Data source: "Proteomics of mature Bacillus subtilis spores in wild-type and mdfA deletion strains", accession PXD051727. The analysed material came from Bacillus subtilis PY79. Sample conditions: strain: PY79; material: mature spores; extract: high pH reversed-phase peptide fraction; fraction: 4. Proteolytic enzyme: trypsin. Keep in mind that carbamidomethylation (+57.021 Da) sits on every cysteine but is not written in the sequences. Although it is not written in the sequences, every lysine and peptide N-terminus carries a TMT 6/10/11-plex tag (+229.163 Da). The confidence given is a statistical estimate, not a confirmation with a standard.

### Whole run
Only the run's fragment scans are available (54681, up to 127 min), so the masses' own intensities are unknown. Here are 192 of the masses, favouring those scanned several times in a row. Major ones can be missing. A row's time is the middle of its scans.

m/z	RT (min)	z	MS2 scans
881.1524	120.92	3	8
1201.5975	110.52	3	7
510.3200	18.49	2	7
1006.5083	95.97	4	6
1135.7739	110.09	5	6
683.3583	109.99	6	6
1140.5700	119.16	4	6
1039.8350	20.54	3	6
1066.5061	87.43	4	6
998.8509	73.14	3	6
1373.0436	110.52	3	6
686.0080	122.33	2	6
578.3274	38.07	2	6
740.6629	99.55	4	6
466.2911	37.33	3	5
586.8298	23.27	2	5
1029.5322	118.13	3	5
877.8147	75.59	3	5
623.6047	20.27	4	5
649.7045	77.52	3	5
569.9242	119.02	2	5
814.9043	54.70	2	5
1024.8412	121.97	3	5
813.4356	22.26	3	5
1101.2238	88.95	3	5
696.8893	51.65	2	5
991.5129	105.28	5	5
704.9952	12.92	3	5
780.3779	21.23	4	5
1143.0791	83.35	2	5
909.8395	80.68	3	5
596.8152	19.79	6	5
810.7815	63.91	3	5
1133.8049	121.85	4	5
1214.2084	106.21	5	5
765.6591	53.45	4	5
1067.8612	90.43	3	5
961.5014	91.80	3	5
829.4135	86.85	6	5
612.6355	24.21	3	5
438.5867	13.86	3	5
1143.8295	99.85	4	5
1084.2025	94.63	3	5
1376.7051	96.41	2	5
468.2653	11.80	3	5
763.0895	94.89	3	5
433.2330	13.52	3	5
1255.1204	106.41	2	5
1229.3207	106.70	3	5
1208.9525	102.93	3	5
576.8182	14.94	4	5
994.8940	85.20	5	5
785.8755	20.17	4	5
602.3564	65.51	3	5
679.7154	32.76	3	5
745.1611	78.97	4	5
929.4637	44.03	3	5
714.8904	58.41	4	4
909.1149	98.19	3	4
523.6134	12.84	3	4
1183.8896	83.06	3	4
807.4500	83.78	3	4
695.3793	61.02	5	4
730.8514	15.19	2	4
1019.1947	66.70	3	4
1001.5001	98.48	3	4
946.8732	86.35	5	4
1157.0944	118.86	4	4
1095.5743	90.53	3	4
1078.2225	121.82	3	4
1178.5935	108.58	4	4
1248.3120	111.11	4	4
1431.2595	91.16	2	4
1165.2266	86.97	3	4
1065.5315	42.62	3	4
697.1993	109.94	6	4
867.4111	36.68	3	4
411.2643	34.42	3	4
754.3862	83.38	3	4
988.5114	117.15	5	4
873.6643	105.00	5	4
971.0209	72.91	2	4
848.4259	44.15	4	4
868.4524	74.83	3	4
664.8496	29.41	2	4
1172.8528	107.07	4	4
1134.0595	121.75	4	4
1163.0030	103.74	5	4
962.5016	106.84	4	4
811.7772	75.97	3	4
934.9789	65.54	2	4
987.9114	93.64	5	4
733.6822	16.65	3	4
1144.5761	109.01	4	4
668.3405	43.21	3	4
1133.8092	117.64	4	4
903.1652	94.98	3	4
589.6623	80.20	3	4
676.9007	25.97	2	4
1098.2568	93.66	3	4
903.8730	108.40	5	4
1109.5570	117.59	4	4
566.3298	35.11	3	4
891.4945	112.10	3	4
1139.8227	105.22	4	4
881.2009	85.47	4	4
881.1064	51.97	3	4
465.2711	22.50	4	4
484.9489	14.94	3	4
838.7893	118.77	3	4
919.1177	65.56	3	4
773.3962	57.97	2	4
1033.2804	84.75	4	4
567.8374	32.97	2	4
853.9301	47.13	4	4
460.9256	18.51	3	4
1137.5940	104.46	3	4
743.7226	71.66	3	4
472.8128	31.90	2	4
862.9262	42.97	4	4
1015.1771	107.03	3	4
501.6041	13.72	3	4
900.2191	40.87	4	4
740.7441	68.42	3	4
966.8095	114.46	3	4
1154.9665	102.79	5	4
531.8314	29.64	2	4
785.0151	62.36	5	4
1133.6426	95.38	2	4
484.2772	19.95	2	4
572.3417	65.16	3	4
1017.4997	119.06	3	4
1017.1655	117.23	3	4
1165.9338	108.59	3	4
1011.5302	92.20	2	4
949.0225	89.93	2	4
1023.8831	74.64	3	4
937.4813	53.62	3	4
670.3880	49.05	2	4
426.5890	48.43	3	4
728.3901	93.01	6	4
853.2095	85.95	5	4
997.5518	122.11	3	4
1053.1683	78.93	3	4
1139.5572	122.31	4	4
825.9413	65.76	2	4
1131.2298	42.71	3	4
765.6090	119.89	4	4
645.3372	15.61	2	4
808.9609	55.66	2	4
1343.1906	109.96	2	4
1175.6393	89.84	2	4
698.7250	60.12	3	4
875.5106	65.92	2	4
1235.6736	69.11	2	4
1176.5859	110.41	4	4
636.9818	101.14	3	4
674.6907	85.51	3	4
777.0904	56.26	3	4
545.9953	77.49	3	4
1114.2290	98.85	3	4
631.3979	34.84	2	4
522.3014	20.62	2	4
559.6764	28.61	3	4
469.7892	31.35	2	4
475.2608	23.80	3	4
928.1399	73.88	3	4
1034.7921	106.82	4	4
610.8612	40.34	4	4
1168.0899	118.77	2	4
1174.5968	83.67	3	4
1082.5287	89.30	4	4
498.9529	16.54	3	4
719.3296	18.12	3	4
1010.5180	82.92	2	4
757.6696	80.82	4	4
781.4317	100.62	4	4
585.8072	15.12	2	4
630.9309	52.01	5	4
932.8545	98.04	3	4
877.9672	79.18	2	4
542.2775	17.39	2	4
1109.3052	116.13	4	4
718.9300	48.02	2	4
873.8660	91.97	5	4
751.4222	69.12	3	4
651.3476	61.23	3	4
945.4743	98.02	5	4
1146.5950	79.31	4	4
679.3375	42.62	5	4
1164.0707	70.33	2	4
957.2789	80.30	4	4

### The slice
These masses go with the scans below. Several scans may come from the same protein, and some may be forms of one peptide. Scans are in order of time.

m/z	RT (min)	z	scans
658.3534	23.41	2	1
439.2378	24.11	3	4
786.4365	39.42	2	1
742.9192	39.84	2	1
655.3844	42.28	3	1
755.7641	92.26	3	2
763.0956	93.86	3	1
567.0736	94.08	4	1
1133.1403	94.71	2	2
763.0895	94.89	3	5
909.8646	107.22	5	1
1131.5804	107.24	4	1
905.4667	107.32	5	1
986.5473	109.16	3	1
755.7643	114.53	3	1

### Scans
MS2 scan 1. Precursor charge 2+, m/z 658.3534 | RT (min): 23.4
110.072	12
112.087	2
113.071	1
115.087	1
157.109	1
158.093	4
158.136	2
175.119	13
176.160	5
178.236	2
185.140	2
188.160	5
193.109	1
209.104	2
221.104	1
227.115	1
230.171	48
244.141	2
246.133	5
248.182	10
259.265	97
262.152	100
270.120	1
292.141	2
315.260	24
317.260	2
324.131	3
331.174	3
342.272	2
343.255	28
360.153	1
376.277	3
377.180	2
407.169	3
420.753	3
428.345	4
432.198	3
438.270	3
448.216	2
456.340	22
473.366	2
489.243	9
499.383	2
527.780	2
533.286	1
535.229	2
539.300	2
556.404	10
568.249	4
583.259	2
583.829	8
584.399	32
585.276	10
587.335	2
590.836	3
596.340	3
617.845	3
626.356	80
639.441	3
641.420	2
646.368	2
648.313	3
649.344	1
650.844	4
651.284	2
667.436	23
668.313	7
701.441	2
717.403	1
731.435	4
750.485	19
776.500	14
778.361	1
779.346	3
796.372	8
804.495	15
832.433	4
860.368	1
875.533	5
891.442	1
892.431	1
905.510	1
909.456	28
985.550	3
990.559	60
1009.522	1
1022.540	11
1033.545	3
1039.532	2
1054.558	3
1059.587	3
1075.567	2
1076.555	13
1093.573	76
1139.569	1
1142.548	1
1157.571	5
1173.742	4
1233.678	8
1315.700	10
Peak labels: 175.119 y1, 262.152 y2, 377.180 y3, 448.216 y4, 585.276 y5, 860.368 y7, 343.255 b1, 456.340 b2, 584.399 b3, 731.435 b4, 1054.558 b7, 527.780 b7^2+, 157.109 y1-H2O, 158.093 y1-NH3, 244.141 y2-H2O, 360.153 y3-NH3, 568.249 y5-NH3, 668.313 y6-CH4SO, 796.372 y7-CH4SO, 909.456 y8-CH4SO, 667.436 b4-CH4SO, 804.495 b5-CH4SO, 875.533 b6-CH4SO, 990.559 b7-CH4SO, 315.260 a1, 428.345 a2, 556.404 a3, 626.356 parent-CH4SO^2+, 649.344 parent-H2O^2+, 1315.700 parent, 324.131 internal HAN[+0.9840], 110.072 imm H, 112.087 imm R-NH3, 230.171 tag ion
Top hit: ILQM[+15.9949]HAN[+0.9840]SR
Match probability: 0.99
Source protein: Elongation factor G (fusA, P80868)

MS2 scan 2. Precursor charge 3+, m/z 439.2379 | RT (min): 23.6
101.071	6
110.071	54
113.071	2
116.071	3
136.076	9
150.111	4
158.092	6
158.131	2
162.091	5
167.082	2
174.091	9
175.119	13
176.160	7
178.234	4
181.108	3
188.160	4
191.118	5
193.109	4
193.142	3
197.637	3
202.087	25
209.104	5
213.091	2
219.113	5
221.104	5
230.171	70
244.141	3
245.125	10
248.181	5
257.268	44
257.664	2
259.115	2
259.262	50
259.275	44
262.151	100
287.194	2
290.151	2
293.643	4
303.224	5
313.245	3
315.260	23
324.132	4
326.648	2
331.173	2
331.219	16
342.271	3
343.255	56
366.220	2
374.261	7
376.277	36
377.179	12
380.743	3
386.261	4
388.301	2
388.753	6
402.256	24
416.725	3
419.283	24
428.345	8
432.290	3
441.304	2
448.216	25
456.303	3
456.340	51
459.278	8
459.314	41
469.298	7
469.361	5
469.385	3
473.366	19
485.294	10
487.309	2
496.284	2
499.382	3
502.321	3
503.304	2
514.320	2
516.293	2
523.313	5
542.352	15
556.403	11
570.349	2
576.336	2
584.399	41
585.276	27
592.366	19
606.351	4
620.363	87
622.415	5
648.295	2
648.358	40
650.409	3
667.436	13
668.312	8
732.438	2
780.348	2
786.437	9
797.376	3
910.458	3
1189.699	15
The same neutral mass as scan 1, in a different charge state and at about the same time. Shared peaks include that scan's b1, b2, b3, y1, y2, y3, y4 and y5.
Peak labels: 175.119 y1, 262.151 y2, 377.179 y3, 448.216 y4, 585.276 y5, 343.255 b1, 456.340 b2, 584.399 b3, 158.092 y1-NH3, 244.141 y2-H2O, 245.125 y2-NH3, 668.312 y6-CH4SO, 667.436 b4-CH4SO, 315.260 a1, 428.345 a2, 556.403 a3, 324.132 internal HAN[+0.9840], 101.071 imm Q, 110.071 imm H, 230.171 tag ion
Top hit: ILQM[+15.9949]HAN[+0.9840]SR
Match probability: 0.99
Source protein: Elongation factor G (fusA, P80868)

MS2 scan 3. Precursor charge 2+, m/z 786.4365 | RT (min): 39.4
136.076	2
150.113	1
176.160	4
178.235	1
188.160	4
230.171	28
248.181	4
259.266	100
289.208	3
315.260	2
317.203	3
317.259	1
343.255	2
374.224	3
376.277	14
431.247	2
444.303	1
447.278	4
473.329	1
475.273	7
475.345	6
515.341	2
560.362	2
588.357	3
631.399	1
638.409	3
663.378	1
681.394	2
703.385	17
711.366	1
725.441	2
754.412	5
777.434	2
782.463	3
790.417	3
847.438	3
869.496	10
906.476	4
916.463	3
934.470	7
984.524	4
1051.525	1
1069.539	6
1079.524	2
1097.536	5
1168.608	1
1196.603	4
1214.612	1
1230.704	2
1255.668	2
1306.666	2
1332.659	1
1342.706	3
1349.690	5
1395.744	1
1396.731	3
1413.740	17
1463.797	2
Peak labels: 376.277 y1, 475.345 y2, 638.409 y3, 725.441 y4, 782.463 y5, 869.496 y6, 984.524 y7, 1255.668 y10, 317.203 b1, 374.224 b2, 475.273 b3, 588.357 b4, 703.385 b5, 790.417 b6, 847.438 b7, 934.470 b8, 1097.536 b9, 1196.603 b10, 916.463 b8-H2O, 1079.524 b9-H2O, 289.208 a1, 447.278 a3, 560.362 a4, 906.476 a8, 1069.539 a9, 1168.608 a10, 777.434 parent-H2O^2+, 136.076 imm Y, 230.171 tag ion
Top hit: SGTLDSGSYVK
Match probability: 0.99
Source protein: Elongation factor G (fusA, P80868)

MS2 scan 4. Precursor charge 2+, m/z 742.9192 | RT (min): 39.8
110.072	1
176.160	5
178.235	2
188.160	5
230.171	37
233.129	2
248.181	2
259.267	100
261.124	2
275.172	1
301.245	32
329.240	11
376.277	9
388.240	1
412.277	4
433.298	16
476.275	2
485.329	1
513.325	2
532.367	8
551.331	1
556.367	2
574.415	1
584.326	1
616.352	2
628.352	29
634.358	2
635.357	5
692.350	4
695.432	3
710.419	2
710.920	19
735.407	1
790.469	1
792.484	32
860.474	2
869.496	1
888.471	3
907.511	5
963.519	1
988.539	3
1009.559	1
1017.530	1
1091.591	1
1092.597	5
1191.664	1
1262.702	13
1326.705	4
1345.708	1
Peak labels: 376.277 y1, 433.298 y2, 532.367 y3, 695.432 y4, 792.484 y5, 907.511 y6, 329.240 b1, 476.275 b2, 692.350 b4, 1091.591 y8-CH4SO, 412.277 b2-CH4SO, 513.325 b3-CH4SO, 628.352 b4-CH4SO, 888.471 b6-CH4SO, 301.245 a1, 710.419 parent-CH4SO^2+, 230.171 tag ion, 710.920 parent-CH4SO^2+ M+1, 1092.597 y8-CH4SO M+1
Top hit: VM[+15.9949]TDPYVGK as its M+1 isotope
Match probability: 0.90
Source protein: Elongation factor G (fusA, P80868)

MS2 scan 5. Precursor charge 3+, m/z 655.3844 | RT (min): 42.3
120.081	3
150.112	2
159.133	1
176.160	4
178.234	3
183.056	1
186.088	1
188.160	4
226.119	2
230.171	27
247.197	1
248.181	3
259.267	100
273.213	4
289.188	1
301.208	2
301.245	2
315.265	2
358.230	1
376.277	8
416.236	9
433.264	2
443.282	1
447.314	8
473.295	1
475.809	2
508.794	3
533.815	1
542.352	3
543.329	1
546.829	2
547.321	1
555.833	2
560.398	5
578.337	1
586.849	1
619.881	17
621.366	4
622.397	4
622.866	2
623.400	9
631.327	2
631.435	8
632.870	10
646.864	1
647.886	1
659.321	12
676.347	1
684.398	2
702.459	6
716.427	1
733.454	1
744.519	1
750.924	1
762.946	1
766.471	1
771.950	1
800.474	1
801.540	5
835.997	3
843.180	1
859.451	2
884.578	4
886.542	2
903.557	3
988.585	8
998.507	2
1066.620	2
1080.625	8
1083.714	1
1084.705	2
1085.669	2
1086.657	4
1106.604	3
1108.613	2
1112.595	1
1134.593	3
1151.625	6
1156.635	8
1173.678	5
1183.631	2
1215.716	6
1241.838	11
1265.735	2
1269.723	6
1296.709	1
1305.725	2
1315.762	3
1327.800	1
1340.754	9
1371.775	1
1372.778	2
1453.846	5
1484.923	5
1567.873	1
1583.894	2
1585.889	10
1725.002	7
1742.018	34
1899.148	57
Peak labels: 376.277 y1, 447.314 y2, 560.398 y3, 631.435 y4, 744.519 y5, 801.540 y6, 301.208 b1, 416.236 b2, 659.321 b4, 508.794 b5^2+, 884.578 y7-CH4SO, 1241.838 y8-CH4SO, 1484.923 y10-CH4SO, 1156.635 b7-CH4SO, 1269.723 b8-CH4SO, 1340.754 b9-CH4SO, 1453.846 b10-CH4SO, 273.213 a1, 631.327 a4, 230.171 tag ion
Top hit: ADQDKM[+15.9949]GIALAK
Match probability: 0.90
Source protein: Elongation factor G (fusA, P80868)

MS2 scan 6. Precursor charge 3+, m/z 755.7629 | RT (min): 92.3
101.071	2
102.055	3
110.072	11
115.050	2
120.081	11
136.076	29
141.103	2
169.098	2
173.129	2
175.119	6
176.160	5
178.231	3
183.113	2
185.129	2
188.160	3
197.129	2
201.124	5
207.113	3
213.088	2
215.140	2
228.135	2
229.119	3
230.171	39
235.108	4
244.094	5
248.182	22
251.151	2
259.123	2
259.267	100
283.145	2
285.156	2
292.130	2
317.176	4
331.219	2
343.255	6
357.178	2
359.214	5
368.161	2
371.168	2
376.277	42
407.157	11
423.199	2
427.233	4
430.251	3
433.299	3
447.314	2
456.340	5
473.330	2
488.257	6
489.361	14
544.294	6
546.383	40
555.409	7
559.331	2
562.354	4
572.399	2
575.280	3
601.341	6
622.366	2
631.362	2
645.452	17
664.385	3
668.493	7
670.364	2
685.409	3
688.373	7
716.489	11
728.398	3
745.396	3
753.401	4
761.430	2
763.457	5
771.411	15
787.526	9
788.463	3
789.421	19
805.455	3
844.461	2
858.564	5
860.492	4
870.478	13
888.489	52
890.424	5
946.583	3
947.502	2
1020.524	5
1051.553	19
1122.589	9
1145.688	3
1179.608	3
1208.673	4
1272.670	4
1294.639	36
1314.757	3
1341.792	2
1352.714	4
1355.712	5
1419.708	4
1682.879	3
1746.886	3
Peak labels: 376.277 y1, 489.361 y2, 546.383 y3, 645.452 y4, 716.489 y5, 787.526 y6, 858.564 y7, 359.214 b1, 488.257 b2, 601.341 b3, 688.373 b4, 789.421 b5, 888.489 b6, 1051.553 b7, 1122.589 b8, 1179.608 b9, 1294.639 b10, 670.364 b4-H2O, 771.411 b5-H2O, 870.478 b6-H2O, 331.219 a1, 761.430 a5, 860.492 a6, 173.129 internal IS-CO, 183.113 internal IS-H2O, 185.129 internal IA, 201.124 internal IS, 207.113 internal YA-CO, 228.135 internal AVG, 229.119 internal DI, 235.108 internal YA, 244.094 internal AGD, 292.130 internal YAG, 357.178 internal AGDI, 407.157 internal YAGD, 102.055 imm E, 136.076 imm Y, 230.171 tag ion
Top hit: EEISTVYAGDIAAAVGLK
Match probability: 0.99
Source protein: Elongation factor G (fusA, P80868)

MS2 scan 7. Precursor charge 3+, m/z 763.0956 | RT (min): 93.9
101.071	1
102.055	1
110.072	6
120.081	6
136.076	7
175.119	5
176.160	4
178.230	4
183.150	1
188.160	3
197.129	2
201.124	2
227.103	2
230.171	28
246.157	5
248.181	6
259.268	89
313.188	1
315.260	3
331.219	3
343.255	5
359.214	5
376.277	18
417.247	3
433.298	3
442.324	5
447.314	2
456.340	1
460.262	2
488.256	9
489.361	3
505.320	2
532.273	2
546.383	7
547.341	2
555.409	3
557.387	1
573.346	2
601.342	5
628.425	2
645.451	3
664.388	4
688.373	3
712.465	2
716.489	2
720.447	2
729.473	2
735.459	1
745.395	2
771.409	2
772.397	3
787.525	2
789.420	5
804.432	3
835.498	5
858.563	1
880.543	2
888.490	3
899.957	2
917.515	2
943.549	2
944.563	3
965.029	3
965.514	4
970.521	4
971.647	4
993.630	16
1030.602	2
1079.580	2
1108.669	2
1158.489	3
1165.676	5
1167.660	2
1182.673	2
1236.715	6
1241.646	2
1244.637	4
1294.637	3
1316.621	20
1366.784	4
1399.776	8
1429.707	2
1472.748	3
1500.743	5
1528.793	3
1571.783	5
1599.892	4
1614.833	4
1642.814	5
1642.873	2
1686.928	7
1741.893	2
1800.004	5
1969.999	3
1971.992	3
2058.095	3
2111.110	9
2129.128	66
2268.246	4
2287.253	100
Relative to scan 6, this peptide measures about 22.00 Da heavier. Recurring here: that scan's b6, y1, y2, y3, y4, y5, y6 and y7. Shifted by that mass: scan 6's b10 to 1316.621.
Peak labels: 376.277 y1, 489.361 y2, 546.383 y3, 645.451 y4, 716.489 y5, 787.525 y6, 858.563 y7, 971.647 y8, 1165.676 y10, 1236.715 y11, 1399.776 y12, 1599.892 y14, 1686.928 y15, 1800.004 y16, 965.029 y17^2+, 359.214 b1, 488.256 b2, 601.342 b3, 688.373 b4, 789.420 b5, 888.490 b6, 1316.621 b10, 1429.707 b11, 1500.743 b12, 1571.783 b13, 1642.814 b14, 1741.893 b15, 628.425 y4-NH3, 771.409 b5-H2O, 331.219 a1, 460.262 a2, 573.346 a3, 1472.748 a12, 1614.833 a14, 2287.253 parent, 313.188 internal AAAV, 102.055 imm E, 136.076 imm Y, 230.171 tag ion
Top hit: EEISTVYAGDIAAAVGLK with a sodium ion in place of a proton (+21.982 Da) (unlocalised)
Match probability: 0.90
Source protein: Elongation factor G (fusA, P80868)

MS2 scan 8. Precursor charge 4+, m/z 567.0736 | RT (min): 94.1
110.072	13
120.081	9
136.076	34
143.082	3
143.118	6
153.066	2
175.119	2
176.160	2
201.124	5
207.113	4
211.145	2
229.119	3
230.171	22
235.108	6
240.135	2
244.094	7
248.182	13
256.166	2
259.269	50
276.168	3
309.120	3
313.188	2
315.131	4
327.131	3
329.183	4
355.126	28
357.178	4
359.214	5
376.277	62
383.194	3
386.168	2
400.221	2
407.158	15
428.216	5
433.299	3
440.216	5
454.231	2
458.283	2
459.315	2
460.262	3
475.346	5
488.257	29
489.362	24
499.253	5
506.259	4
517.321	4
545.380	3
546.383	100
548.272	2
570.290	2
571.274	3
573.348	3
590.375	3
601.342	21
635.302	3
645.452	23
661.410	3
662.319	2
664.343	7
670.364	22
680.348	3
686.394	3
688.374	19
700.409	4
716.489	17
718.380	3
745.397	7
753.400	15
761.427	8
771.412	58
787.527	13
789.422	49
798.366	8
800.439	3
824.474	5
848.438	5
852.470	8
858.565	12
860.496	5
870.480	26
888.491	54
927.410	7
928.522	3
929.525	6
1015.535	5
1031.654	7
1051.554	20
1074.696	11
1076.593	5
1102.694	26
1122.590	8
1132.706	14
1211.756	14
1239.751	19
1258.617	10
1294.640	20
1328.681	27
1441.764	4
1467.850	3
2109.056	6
The same neutral mass as scan 6, at another charge, but 2 min later. Recurring here: that scan's b10, y1, y2, y3, y4, y5, y6 and y7.
Peak labels: 376.277 y1, 489.362 y2, 546.383 y3, 645.452 y4, 716.489 y5, 787.527 y6, 858.565 y7, 359.214 b1, 488.257 b2, 601.342 b3, 688.374 b4, 789.422 b5, 888.491 b6, 1051.554 b7, 1122.590 b8, 1294.640 b10, 670.364 b4-H2O, 771.412 b5-H2O, 870.480 b6-H2O, 460.262 a2, 573.348 a3, 761.427 a5, 860.496 a6, 143.082 internal AA, 201.124 internal IS, 207.113 internal YA-CO, 229.119 internal DI, 235.108 internal YA, 244.094 internal AGD, 256.166 internal IAA, 313.188 internal AAAV, 357.178 internal AGDI, 407.158 internal YAGD, 136.076 imm Y, 230.171 tag ion
Top hit: EEISTVYAGDIAAAVGLK
Match probability: 0.99
Source protein: Elongation factor G (fusA, P80868)

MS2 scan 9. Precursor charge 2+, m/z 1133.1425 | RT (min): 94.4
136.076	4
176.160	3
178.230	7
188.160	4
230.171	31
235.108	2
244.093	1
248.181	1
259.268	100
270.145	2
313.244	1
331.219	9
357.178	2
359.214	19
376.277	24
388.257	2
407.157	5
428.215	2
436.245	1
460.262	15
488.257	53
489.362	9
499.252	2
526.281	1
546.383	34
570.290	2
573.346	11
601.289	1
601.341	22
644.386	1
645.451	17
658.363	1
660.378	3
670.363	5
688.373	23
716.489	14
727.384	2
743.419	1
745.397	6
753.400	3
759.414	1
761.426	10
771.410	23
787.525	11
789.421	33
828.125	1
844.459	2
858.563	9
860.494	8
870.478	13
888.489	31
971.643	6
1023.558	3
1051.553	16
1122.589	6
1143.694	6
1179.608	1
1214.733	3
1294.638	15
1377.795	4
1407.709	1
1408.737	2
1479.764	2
Same neutral mass as scan 6, in a different charge state, but 2 min later. The peaks in common include scan 6's b10, y1, y2, y3, y4, y5, y6 and y7.
Peak labels: 376.277 y1, 489.362 y2, 546.383 y3, 645.451 y4, 716.489 y5, 787.525 y6, 858.563 y7, 971.643 y8, 1143.694 y10, 1214.733 y11, 1377.795 y12, 359.214 b1, 488.257 b2, 601.341 b3, 688.373 b4, 789.421 b5, 888.489 b6, 1051.553 b7, 1122.589 b8, 1179.608 b9, 1294.638 b10, 670.363 b4-H2O, 771.410 b5-H2O, 870.478 b6-H2O, 331.219 a1, 460.262 a2, 573.346 a3, 660.378 a4, 761.426 a5, 860.494 a6, 1023.558 a7, 235.108 internal YA, 244.093 internal AGD, 357.178 internal AGDI, 407.157 internal YAGD, 136.076 imm Y, 230.171 tag ion
Top hit: EEISTVYAGDIAAAVGLK
Match probability: 0.99
Source protein: Elongation factor G (fusA, P80868)

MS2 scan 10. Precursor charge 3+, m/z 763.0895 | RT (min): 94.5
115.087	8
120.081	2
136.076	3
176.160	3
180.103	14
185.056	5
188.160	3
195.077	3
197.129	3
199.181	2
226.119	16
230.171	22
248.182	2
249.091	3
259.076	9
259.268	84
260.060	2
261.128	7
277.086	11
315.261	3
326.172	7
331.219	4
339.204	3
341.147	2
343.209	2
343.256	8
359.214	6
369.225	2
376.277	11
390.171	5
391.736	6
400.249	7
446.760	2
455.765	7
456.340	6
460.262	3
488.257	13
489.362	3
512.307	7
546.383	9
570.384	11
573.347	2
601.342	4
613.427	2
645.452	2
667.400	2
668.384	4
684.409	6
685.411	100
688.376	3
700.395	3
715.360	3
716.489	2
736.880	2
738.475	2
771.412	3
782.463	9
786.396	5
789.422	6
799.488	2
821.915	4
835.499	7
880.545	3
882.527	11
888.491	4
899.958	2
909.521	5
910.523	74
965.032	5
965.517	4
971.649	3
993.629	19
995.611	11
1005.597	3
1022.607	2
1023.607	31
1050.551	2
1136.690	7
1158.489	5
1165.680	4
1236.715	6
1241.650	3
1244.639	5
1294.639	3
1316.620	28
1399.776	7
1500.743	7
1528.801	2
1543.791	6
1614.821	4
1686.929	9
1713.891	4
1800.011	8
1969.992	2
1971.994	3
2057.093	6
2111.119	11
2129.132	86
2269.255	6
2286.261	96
Same precursor as scan 7. Recurring here: scan 7's y5, y8, y10, y11, y12, y15, y16 and y17^2+.
Peak labels: 376.277 y1, 489.362 y2, 546.383 y3, 645.452 y4, 716.489 y5, 971.649 y8, 1165.680 y10, 1236.715 y11, 1399.776 y12, 700.395 y12^2+, 1686.929 y15, 1800.011 y16, 965.032 y17^2+, 359.214 b1, 488.257 b2, 601.342 b3, 688.376 b4, 789.422 b5, 888.491 b6, 1316.620 b10, 1500.743 b12, 771.412 b5-H2O, 331.219 a1, 460.262 a2, 573.347 a3, 136.076 imm Y, 230.171 tag ion
Top hit: EEISTVYAGDIAAAVGLK and a sodium ion in place of a proton (+21.982 Da), position not fixed by the fragments
Match probability: 0.90
Source protein: Elongation factor G (fusA, P80868)

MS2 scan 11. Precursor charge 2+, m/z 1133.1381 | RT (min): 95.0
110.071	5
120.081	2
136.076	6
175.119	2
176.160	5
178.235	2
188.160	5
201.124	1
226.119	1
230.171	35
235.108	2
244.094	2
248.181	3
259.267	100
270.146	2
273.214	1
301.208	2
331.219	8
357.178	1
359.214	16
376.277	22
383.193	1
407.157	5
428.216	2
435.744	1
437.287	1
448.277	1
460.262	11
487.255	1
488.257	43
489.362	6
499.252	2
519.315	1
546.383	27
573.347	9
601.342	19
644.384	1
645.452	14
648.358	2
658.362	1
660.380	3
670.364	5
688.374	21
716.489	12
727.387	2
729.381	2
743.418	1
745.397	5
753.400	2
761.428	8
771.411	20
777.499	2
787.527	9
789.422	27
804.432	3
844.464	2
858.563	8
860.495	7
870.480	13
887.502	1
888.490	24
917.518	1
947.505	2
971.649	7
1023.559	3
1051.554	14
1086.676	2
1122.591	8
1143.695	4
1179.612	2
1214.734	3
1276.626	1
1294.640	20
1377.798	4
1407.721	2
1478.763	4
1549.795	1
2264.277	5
The same neutral mass as scan 8, at another charge. The peaks in common include scan 8's b10, y1, y2, y3, y4, y5, y6 and y7.
Peak labels: 376.277 y1, 489.362 y2, 546.383 y3, 645.452 y4, 716.489 y5, 787.527 y6, 858.563 y7, 971.649 y8, 1086.676 y9, 1143.695 y10, 1214.734 y11, 1377.798 y12, 359.214 b1, 488.257 b2, 601.342 b3, 688.374 b4, 789.422 b5, 888.490 b6, 1051.554 b7, 1122.591 b8, 1179.612 b9, 1294.640 b10, 1407.721 b11, 1478.763 b12, 1549.795 b13, 670.364 b4-H2O, 771.411 b5-H2O, 870.480 b6-H2O, 1276.626 b10-H2O, 331.219 a1, 460.262 a2, 573.347 a3, 660.380 a4, 761.428 a5, 860.495 a6, 1023.559 a7, 201.124 internal IS, 235.108 internal YA, 244.094 internal AGD, 357.178 internal AGDI, 407.157 internal YAGD, 136.076 imm Y, 230.171 tag ion
Top hit: EEISTVYAGDIAAAVGLK
Match probability: 0.99
Source protein: Elongation factor G (fusA, P80868)

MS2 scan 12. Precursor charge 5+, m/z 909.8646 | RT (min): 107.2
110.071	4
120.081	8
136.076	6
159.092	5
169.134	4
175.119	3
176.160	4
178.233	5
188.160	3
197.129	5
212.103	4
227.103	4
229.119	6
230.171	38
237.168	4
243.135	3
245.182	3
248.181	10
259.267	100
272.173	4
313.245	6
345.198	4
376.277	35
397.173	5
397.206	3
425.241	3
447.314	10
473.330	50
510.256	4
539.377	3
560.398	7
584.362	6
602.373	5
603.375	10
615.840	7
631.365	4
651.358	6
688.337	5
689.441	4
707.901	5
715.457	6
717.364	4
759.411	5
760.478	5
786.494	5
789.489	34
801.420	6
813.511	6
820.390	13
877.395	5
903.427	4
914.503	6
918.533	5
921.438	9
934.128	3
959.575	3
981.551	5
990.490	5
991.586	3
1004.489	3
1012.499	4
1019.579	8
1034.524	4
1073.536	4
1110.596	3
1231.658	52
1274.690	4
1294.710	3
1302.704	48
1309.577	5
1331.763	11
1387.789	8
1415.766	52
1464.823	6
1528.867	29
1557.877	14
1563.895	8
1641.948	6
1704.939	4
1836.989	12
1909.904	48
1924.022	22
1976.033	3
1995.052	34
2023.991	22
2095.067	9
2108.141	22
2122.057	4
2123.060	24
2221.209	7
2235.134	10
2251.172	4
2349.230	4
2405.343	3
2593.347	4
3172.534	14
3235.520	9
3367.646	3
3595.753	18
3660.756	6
Peak labels: 376.277 y1, 473.330 y2, 237.168 y2^2+, 602.373 y3, 715.457 y4, 786.494 y5, 1557.877 y12, 1704.939 y13, 345.198 b1, 820.390 b6, 921.438 b7, 1034.524 b8, 1309.577 b10, 2023.991 b14, 1012.499 b14^2+, 2123.060 b15, 2349.230 b17, 3660.756 b28, 584.362 y3-H2O, 903.427 b7-H2O, 2095.067 a15, 717.364 internal DEKD, 120.081 imm F, 230.171 tag ion
Top hit: DTTTGDTLCDEKDLVILESM[+15.9949]EFPEPVIDVAIEPK and a sodium ion in place of a proton (+21.982 Da), position not fixed by the fragments
Match probability: 0.90
Source protein: Elongation factor G (fusA, P80868)

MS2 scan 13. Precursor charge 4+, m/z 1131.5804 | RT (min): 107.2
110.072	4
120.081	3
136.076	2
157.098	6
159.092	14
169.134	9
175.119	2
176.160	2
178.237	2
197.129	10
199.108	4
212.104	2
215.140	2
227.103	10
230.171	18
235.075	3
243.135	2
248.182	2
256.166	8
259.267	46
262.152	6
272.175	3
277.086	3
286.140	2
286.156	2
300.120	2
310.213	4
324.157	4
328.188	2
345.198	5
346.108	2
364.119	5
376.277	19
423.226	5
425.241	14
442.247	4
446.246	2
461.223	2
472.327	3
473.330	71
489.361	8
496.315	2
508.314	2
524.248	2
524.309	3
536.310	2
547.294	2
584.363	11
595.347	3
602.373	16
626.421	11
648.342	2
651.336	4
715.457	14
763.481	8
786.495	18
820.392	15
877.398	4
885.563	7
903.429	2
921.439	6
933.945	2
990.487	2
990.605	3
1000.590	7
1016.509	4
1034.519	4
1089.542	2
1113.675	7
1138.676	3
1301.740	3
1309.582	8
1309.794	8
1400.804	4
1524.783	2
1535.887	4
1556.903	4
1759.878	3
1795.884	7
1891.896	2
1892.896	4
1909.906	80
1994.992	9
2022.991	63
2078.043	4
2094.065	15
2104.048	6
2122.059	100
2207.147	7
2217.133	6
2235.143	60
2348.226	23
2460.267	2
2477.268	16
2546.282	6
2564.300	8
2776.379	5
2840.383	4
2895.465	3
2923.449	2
Relative to scan 12, this peptide measures about 21.99 Da lighter. The peaks in common include that scan's b7, b8, b10, y1, y2, y3, y4 and y5. Shifted by that mass: scan 12's y12 to 1535.887.
Peak labels: 376.277 y1, 473.330 y2, 602.373 y3, 715.457 y4, 786.495 y5, 885.563 y6, 1000.590 y7, 1113.675 y8, 1309.794 y10, 1535.887 y12, 345.198 b1, 446.246 b2, 547.294 b3, 648.342 b4, 820.392 b6, 921.439 b7, 1034.519 b8, 1309.582 b10, 1795.884 b12, 584.363 y3-H2O, 903.429 b7-H2O, 1016.509 b8-H2O, 1892.896 b13-H2O, 2460.267 b18-H2O, 286.140 internal DVA, 310.213 internal PVI, 324.157 internal PEP, 328.188 internal DLV, 346.108 internal ESM[+15.9949]-H2O, 364.119 internal ESM[+15.9949], 423.226 internal PEPV, 425.241 internal PVID, 524.309 internal PVIDV, 536.310 internal PEPVI, 595.347 internal PVIDVA, 651.336 internal PEPVID, 120.081 imm F, 230.171 tag ion
Top hit: DTTTGDTLCDEKDLVILESM[+15.9949]EFPEPVIDVAIEPK
Match probability: 0.90
Source protein: Elongation factor G (fusA, P80868)

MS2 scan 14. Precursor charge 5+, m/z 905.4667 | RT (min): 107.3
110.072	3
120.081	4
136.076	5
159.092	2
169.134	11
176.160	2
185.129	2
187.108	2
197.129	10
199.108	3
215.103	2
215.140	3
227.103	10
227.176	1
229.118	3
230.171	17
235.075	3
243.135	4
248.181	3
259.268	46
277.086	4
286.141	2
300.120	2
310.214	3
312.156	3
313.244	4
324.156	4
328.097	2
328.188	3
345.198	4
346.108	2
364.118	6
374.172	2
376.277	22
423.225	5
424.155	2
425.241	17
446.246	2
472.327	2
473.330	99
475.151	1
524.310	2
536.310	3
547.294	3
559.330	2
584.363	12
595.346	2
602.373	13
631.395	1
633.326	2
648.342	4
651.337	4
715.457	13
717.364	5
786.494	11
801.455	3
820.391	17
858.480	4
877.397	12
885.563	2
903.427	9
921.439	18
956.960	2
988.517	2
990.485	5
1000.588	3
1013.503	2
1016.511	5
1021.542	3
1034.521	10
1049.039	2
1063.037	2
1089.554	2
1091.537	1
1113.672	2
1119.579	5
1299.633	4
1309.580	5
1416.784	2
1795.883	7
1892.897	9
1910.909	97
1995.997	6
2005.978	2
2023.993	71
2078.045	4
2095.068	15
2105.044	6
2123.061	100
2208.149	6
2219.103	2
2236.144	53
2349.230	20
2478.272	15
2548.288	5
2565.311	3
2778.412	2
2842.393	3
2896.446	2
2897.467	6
Same neutral mass as scan 13, in a different charge state and at about the same time. Shared peaks include that scan's y1, y2, y3, y4, y5, y6, y7 and y8.
Peak labels: 376.277 y1, 473.330 y2, 602.373 y3, 715.457 y4, 786.494 y5, 885.563 y6, 1000.588 y7, 1113.672 y8, 345.198 b1, 446.246 b2, 547.294 b3, 648.342 b4, 820.391 b6, 921.439 b7, 1034.521 b8, 1309.580 b10, 1795.883 b12, 1910.909 b13, 2023.993 b14, 2123.061 b15, 2236.144 b16, 2349.230 b17, 2478.272 b18, 2565.311 b19, 584.363 y3-H2O, 903.427 b7-H2O, 1016.511 b8-H2O, 1892.897 b13-H2O, 2005.978 b14-H2O, 2105.044 b15-H2O, 2219.103 b16-NH3, 2548.288 b19-NH3, 1995.997 a14, 2095.068 a15, 2208.149 a16, 169.134 internal PV-CO, 185.129 internal AI, 187.108 internal DV-CO, 197.129 internal PV, 199.108 internal PE-CO, 215.103 internal DV, 215.140 internal TL, 227.103 internal PE, 227.176 internal IL, 229.118 internal DL, 235.075 internal SM[+15.9949], 243.135 internal LE, 277.086 internal M[+15.9949]E, 286.141 internal DVA, 310.214 internal PVI, 324.156 internal PEP, 328.188 internal DLV, 346.108 internal ESM[+15.9949]-H2O, 364.118 internal ESM[+15.9949], 374.172 internal EFP, 423.225 internal PEPV, 424.155 internal M[+15.9949]EF, 425.241 internal PVID, 524.310 internal PVIDV, 536.310 internal PEPVI, 595.346 internal PVIDVA, 651.337 internal PEPVID, 717.364 internal DEKD, 120.081 imm F, 230.171 tag ion
Top hit: DTTTGDTLCDEKDLVILESM[+15.9949]EFPEPVIDVAIEPK
Match probability: 0.90
Source protein: Elongation factor G (fusA, P80868)

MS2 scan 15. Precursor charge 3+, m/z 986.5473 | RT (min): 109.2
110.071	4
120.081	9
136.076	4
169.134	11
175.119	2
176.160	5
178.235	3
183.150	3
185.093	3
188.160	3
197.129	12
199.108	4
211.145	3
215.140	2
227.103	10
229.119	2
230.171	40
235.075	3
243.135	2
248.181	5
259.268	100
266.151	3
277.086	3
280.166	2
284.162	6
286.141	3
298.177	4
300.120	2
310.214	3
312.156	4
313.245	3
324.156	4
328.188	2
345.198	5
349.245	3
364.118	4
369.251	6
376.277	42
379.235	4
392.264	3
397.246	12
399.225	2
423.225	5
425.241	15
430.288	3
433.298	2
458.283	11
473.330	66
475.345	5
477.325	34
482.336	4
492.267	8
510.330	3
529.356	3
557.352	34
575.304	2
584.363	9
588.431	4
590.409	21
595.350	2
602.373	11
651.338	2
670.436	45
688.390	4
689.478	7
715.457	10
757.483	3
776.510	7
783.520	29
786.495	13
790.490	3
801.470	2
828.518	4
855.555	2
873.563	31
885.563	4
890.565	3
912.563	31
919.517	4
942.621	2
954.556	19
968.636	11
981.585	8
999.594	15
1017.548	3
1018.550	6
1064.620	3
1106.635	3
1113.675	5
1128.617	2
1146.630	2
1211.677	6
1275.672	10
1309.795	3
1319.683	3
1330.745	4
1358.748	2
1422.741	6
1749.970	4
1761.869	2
Against scan 13, this peptide measures about 1565.67 Da lighter. Recurring here: that scan's y1, y2, y3, y4, y5, y6, y8 and y10.
Peak labels: 376.277 y1, 473.330 y2, 602.373 y3, 715.457 y4, 786.495 y5, 885.563 y6, 1113.675 y8, 1309.795 y10, 345.198 b1, 458.283 b2, 557.352 b3, 670.436 b4, 783.520 b5, 912.563 b6, 999.594 b7, 1146.630 b8, 1275.672 b9, 1422.741 b10, 584.363 y3-H2O, 981.585 b7-H2O, 1128.617 b8-H2O, 1211.677 b9-CH4SO, 1358.748 b10-CH4SO, 430.288 a2, 529.356 a3, 169.134 internal PV-CO, 197.129 internal PV, 199.108 internal PE-CO, 215.140 internal LE-CO, 227.103 internal PE, 229.119 internal ID, 235.075 internal SM[+15.9949], 243.135 internal LE, 277.086 internal M[+15.9949]E, 286.141 internal DVA, 310.214 internal PVI, 324.156 internal PEP, 328.188 internal VID, 364.118 internal ESM[+15.9949], 399.225 internal IDVA, 423.225 internal PEPV, 425.241 internal PVID, 595.350 internal PVIDVA, 651.338 internal PEPVID, 120.081 imm F, 230.171 tag ion
Top hit: DLVILESM[+15.9949]EFPEPVIDVAIEPK
Match probability: 0.99
Source protein: Elongation factor G (fusA, P80868)

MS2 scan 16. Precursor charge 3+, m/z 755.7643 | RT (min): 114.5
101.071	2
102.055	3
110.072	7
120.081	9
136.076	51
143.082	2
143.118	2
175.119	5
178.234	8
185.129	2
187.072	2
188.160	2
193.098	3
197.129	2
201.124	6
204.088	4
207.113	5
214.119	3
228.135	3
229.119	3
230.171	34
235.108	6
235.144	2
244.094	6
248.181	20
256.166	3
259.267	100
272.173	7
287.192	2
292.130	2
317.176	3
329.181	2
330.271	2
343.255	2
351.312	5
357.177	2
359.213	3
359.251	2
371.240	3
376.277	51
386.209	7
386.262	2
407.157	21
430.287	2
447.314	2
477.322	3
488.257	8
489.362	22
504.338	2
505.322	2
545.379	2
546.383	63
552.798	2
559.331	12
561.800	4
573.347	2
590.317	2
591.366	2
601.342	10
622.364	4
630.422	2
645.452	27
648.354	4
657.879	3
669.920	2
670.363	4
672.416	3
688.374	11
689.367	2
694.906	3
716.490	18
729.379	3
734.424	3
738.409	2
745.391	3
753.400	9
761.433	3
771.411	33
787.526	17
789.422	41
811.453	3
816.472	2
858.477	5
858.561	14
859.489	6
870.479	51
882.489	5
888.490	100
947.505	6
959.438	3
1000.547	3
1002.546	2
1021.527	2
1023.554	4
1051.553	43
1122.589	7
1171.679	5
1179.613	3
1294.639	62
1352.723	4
Same neutral mass as scan 9, in a different charge state, but 20 min later. The peaks in common include scan 9's b10, y1, y2, y3, y4, y5, y6 and y7.
Peak labels: 376.277 y1, 489.362 y2, 546.383 y3, 645.452 y4, 716.490 y5, 787.526 y6, 858.561 y7, 359.213 b1, 488.257 b2, 601.342 b3, 688.374 b4, 789.422 b5, 888.490 b6, 1051.553 b7, 1122.589 b8, 1179.613 b9, 1294.639 b10, 359.251 y1-NH3, 670.363 b4-H2O, 771.411 b5-H2O, 870.479 b6-H2O, 573.347 a3, 1023.554 a7, 143.082 internal AA, 185.129 internal IA, 201.124 internal IS, 207.113 internal YA-CO, 214.119 internal AAA, 228.135 internal AVG, 229.119 internal DI, 235.108 internal YA, 244.094 internal AGD, 256.166 internal IAA, 292.130 internal YAG, 357.177 internal AGDI, 407.157 internal YAGD, 102.055 imm E, 136.076 imm Y, 230.171 tag ion
Top hit: EEISTVYAGDIAAAVGLK
Match probability: 0.99
Source protein: Elongation factor G (fusA, P80868)

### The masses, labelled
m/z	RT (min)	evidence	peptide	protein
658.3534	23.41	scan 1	ILQM[+15.9949]HAN[+0.9840]SR	fusA
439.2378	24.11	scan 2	ILQM[+15.9949]HAN[+0.9840]SR	fusA
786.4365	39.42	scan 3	SGTLDSGSYVK	fusA
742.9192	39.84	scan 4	VM[+15.9949]TDPYVGK as its M+1 isotope	fusA
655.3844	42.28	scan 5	ADQDKM[+15.9949]GIALAK	fusA
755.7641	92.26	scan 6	EEISTVYAGDIAAAVGLK	fusA
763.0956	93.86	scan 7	EEISTVYAGDIAAAVGLK plus a sodium ion in place of a proton (+21.982 Da), site not determined	fusA
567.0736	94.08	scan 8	EEISTVYAGDIAAAVGLK	fusA
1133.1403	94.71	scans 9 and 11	EEISTVYAGDIAAAVGLK	fusA
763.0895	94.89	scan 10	EEISTVYAGDIAAAVGLK with a sodium ion in place of a proton (+21.982 Da) (unlocalised)	fusA
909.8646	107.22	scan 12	DTTTGDTLCDEKDLVILESM[+15.9949]EFPEPVIDVAIEPK with a sodium ion in place of a proton (+21.982 Da) (unlocalised)	fusA
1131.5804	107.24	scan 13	DTTTGDTLCDEKDLVILESM[+15.9949]EFPEPVIDVAIEPK	fusA
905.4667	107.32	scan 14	DTTTGDTLCDEKDLVILESM[+15.9949]EFPEPVIDVAIEPK	fusA
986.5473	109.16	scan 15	DLVILESM[+15.9949]EFPEPVIDVAIEPK	fusA
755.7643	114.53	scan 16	EEISTVYAGDIAAAVGLK	fusA

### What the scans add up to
- Scans 1, 2, 3, 4, 5, 6, 7, 8, 9, 10, 11, 12, 13, 14, 15 and 16: 7 peptides of Elongation factor G (fusA, P80868). These scans cover residues 315-323, 331-341, 354-414 and 417-428 of its 692 residues.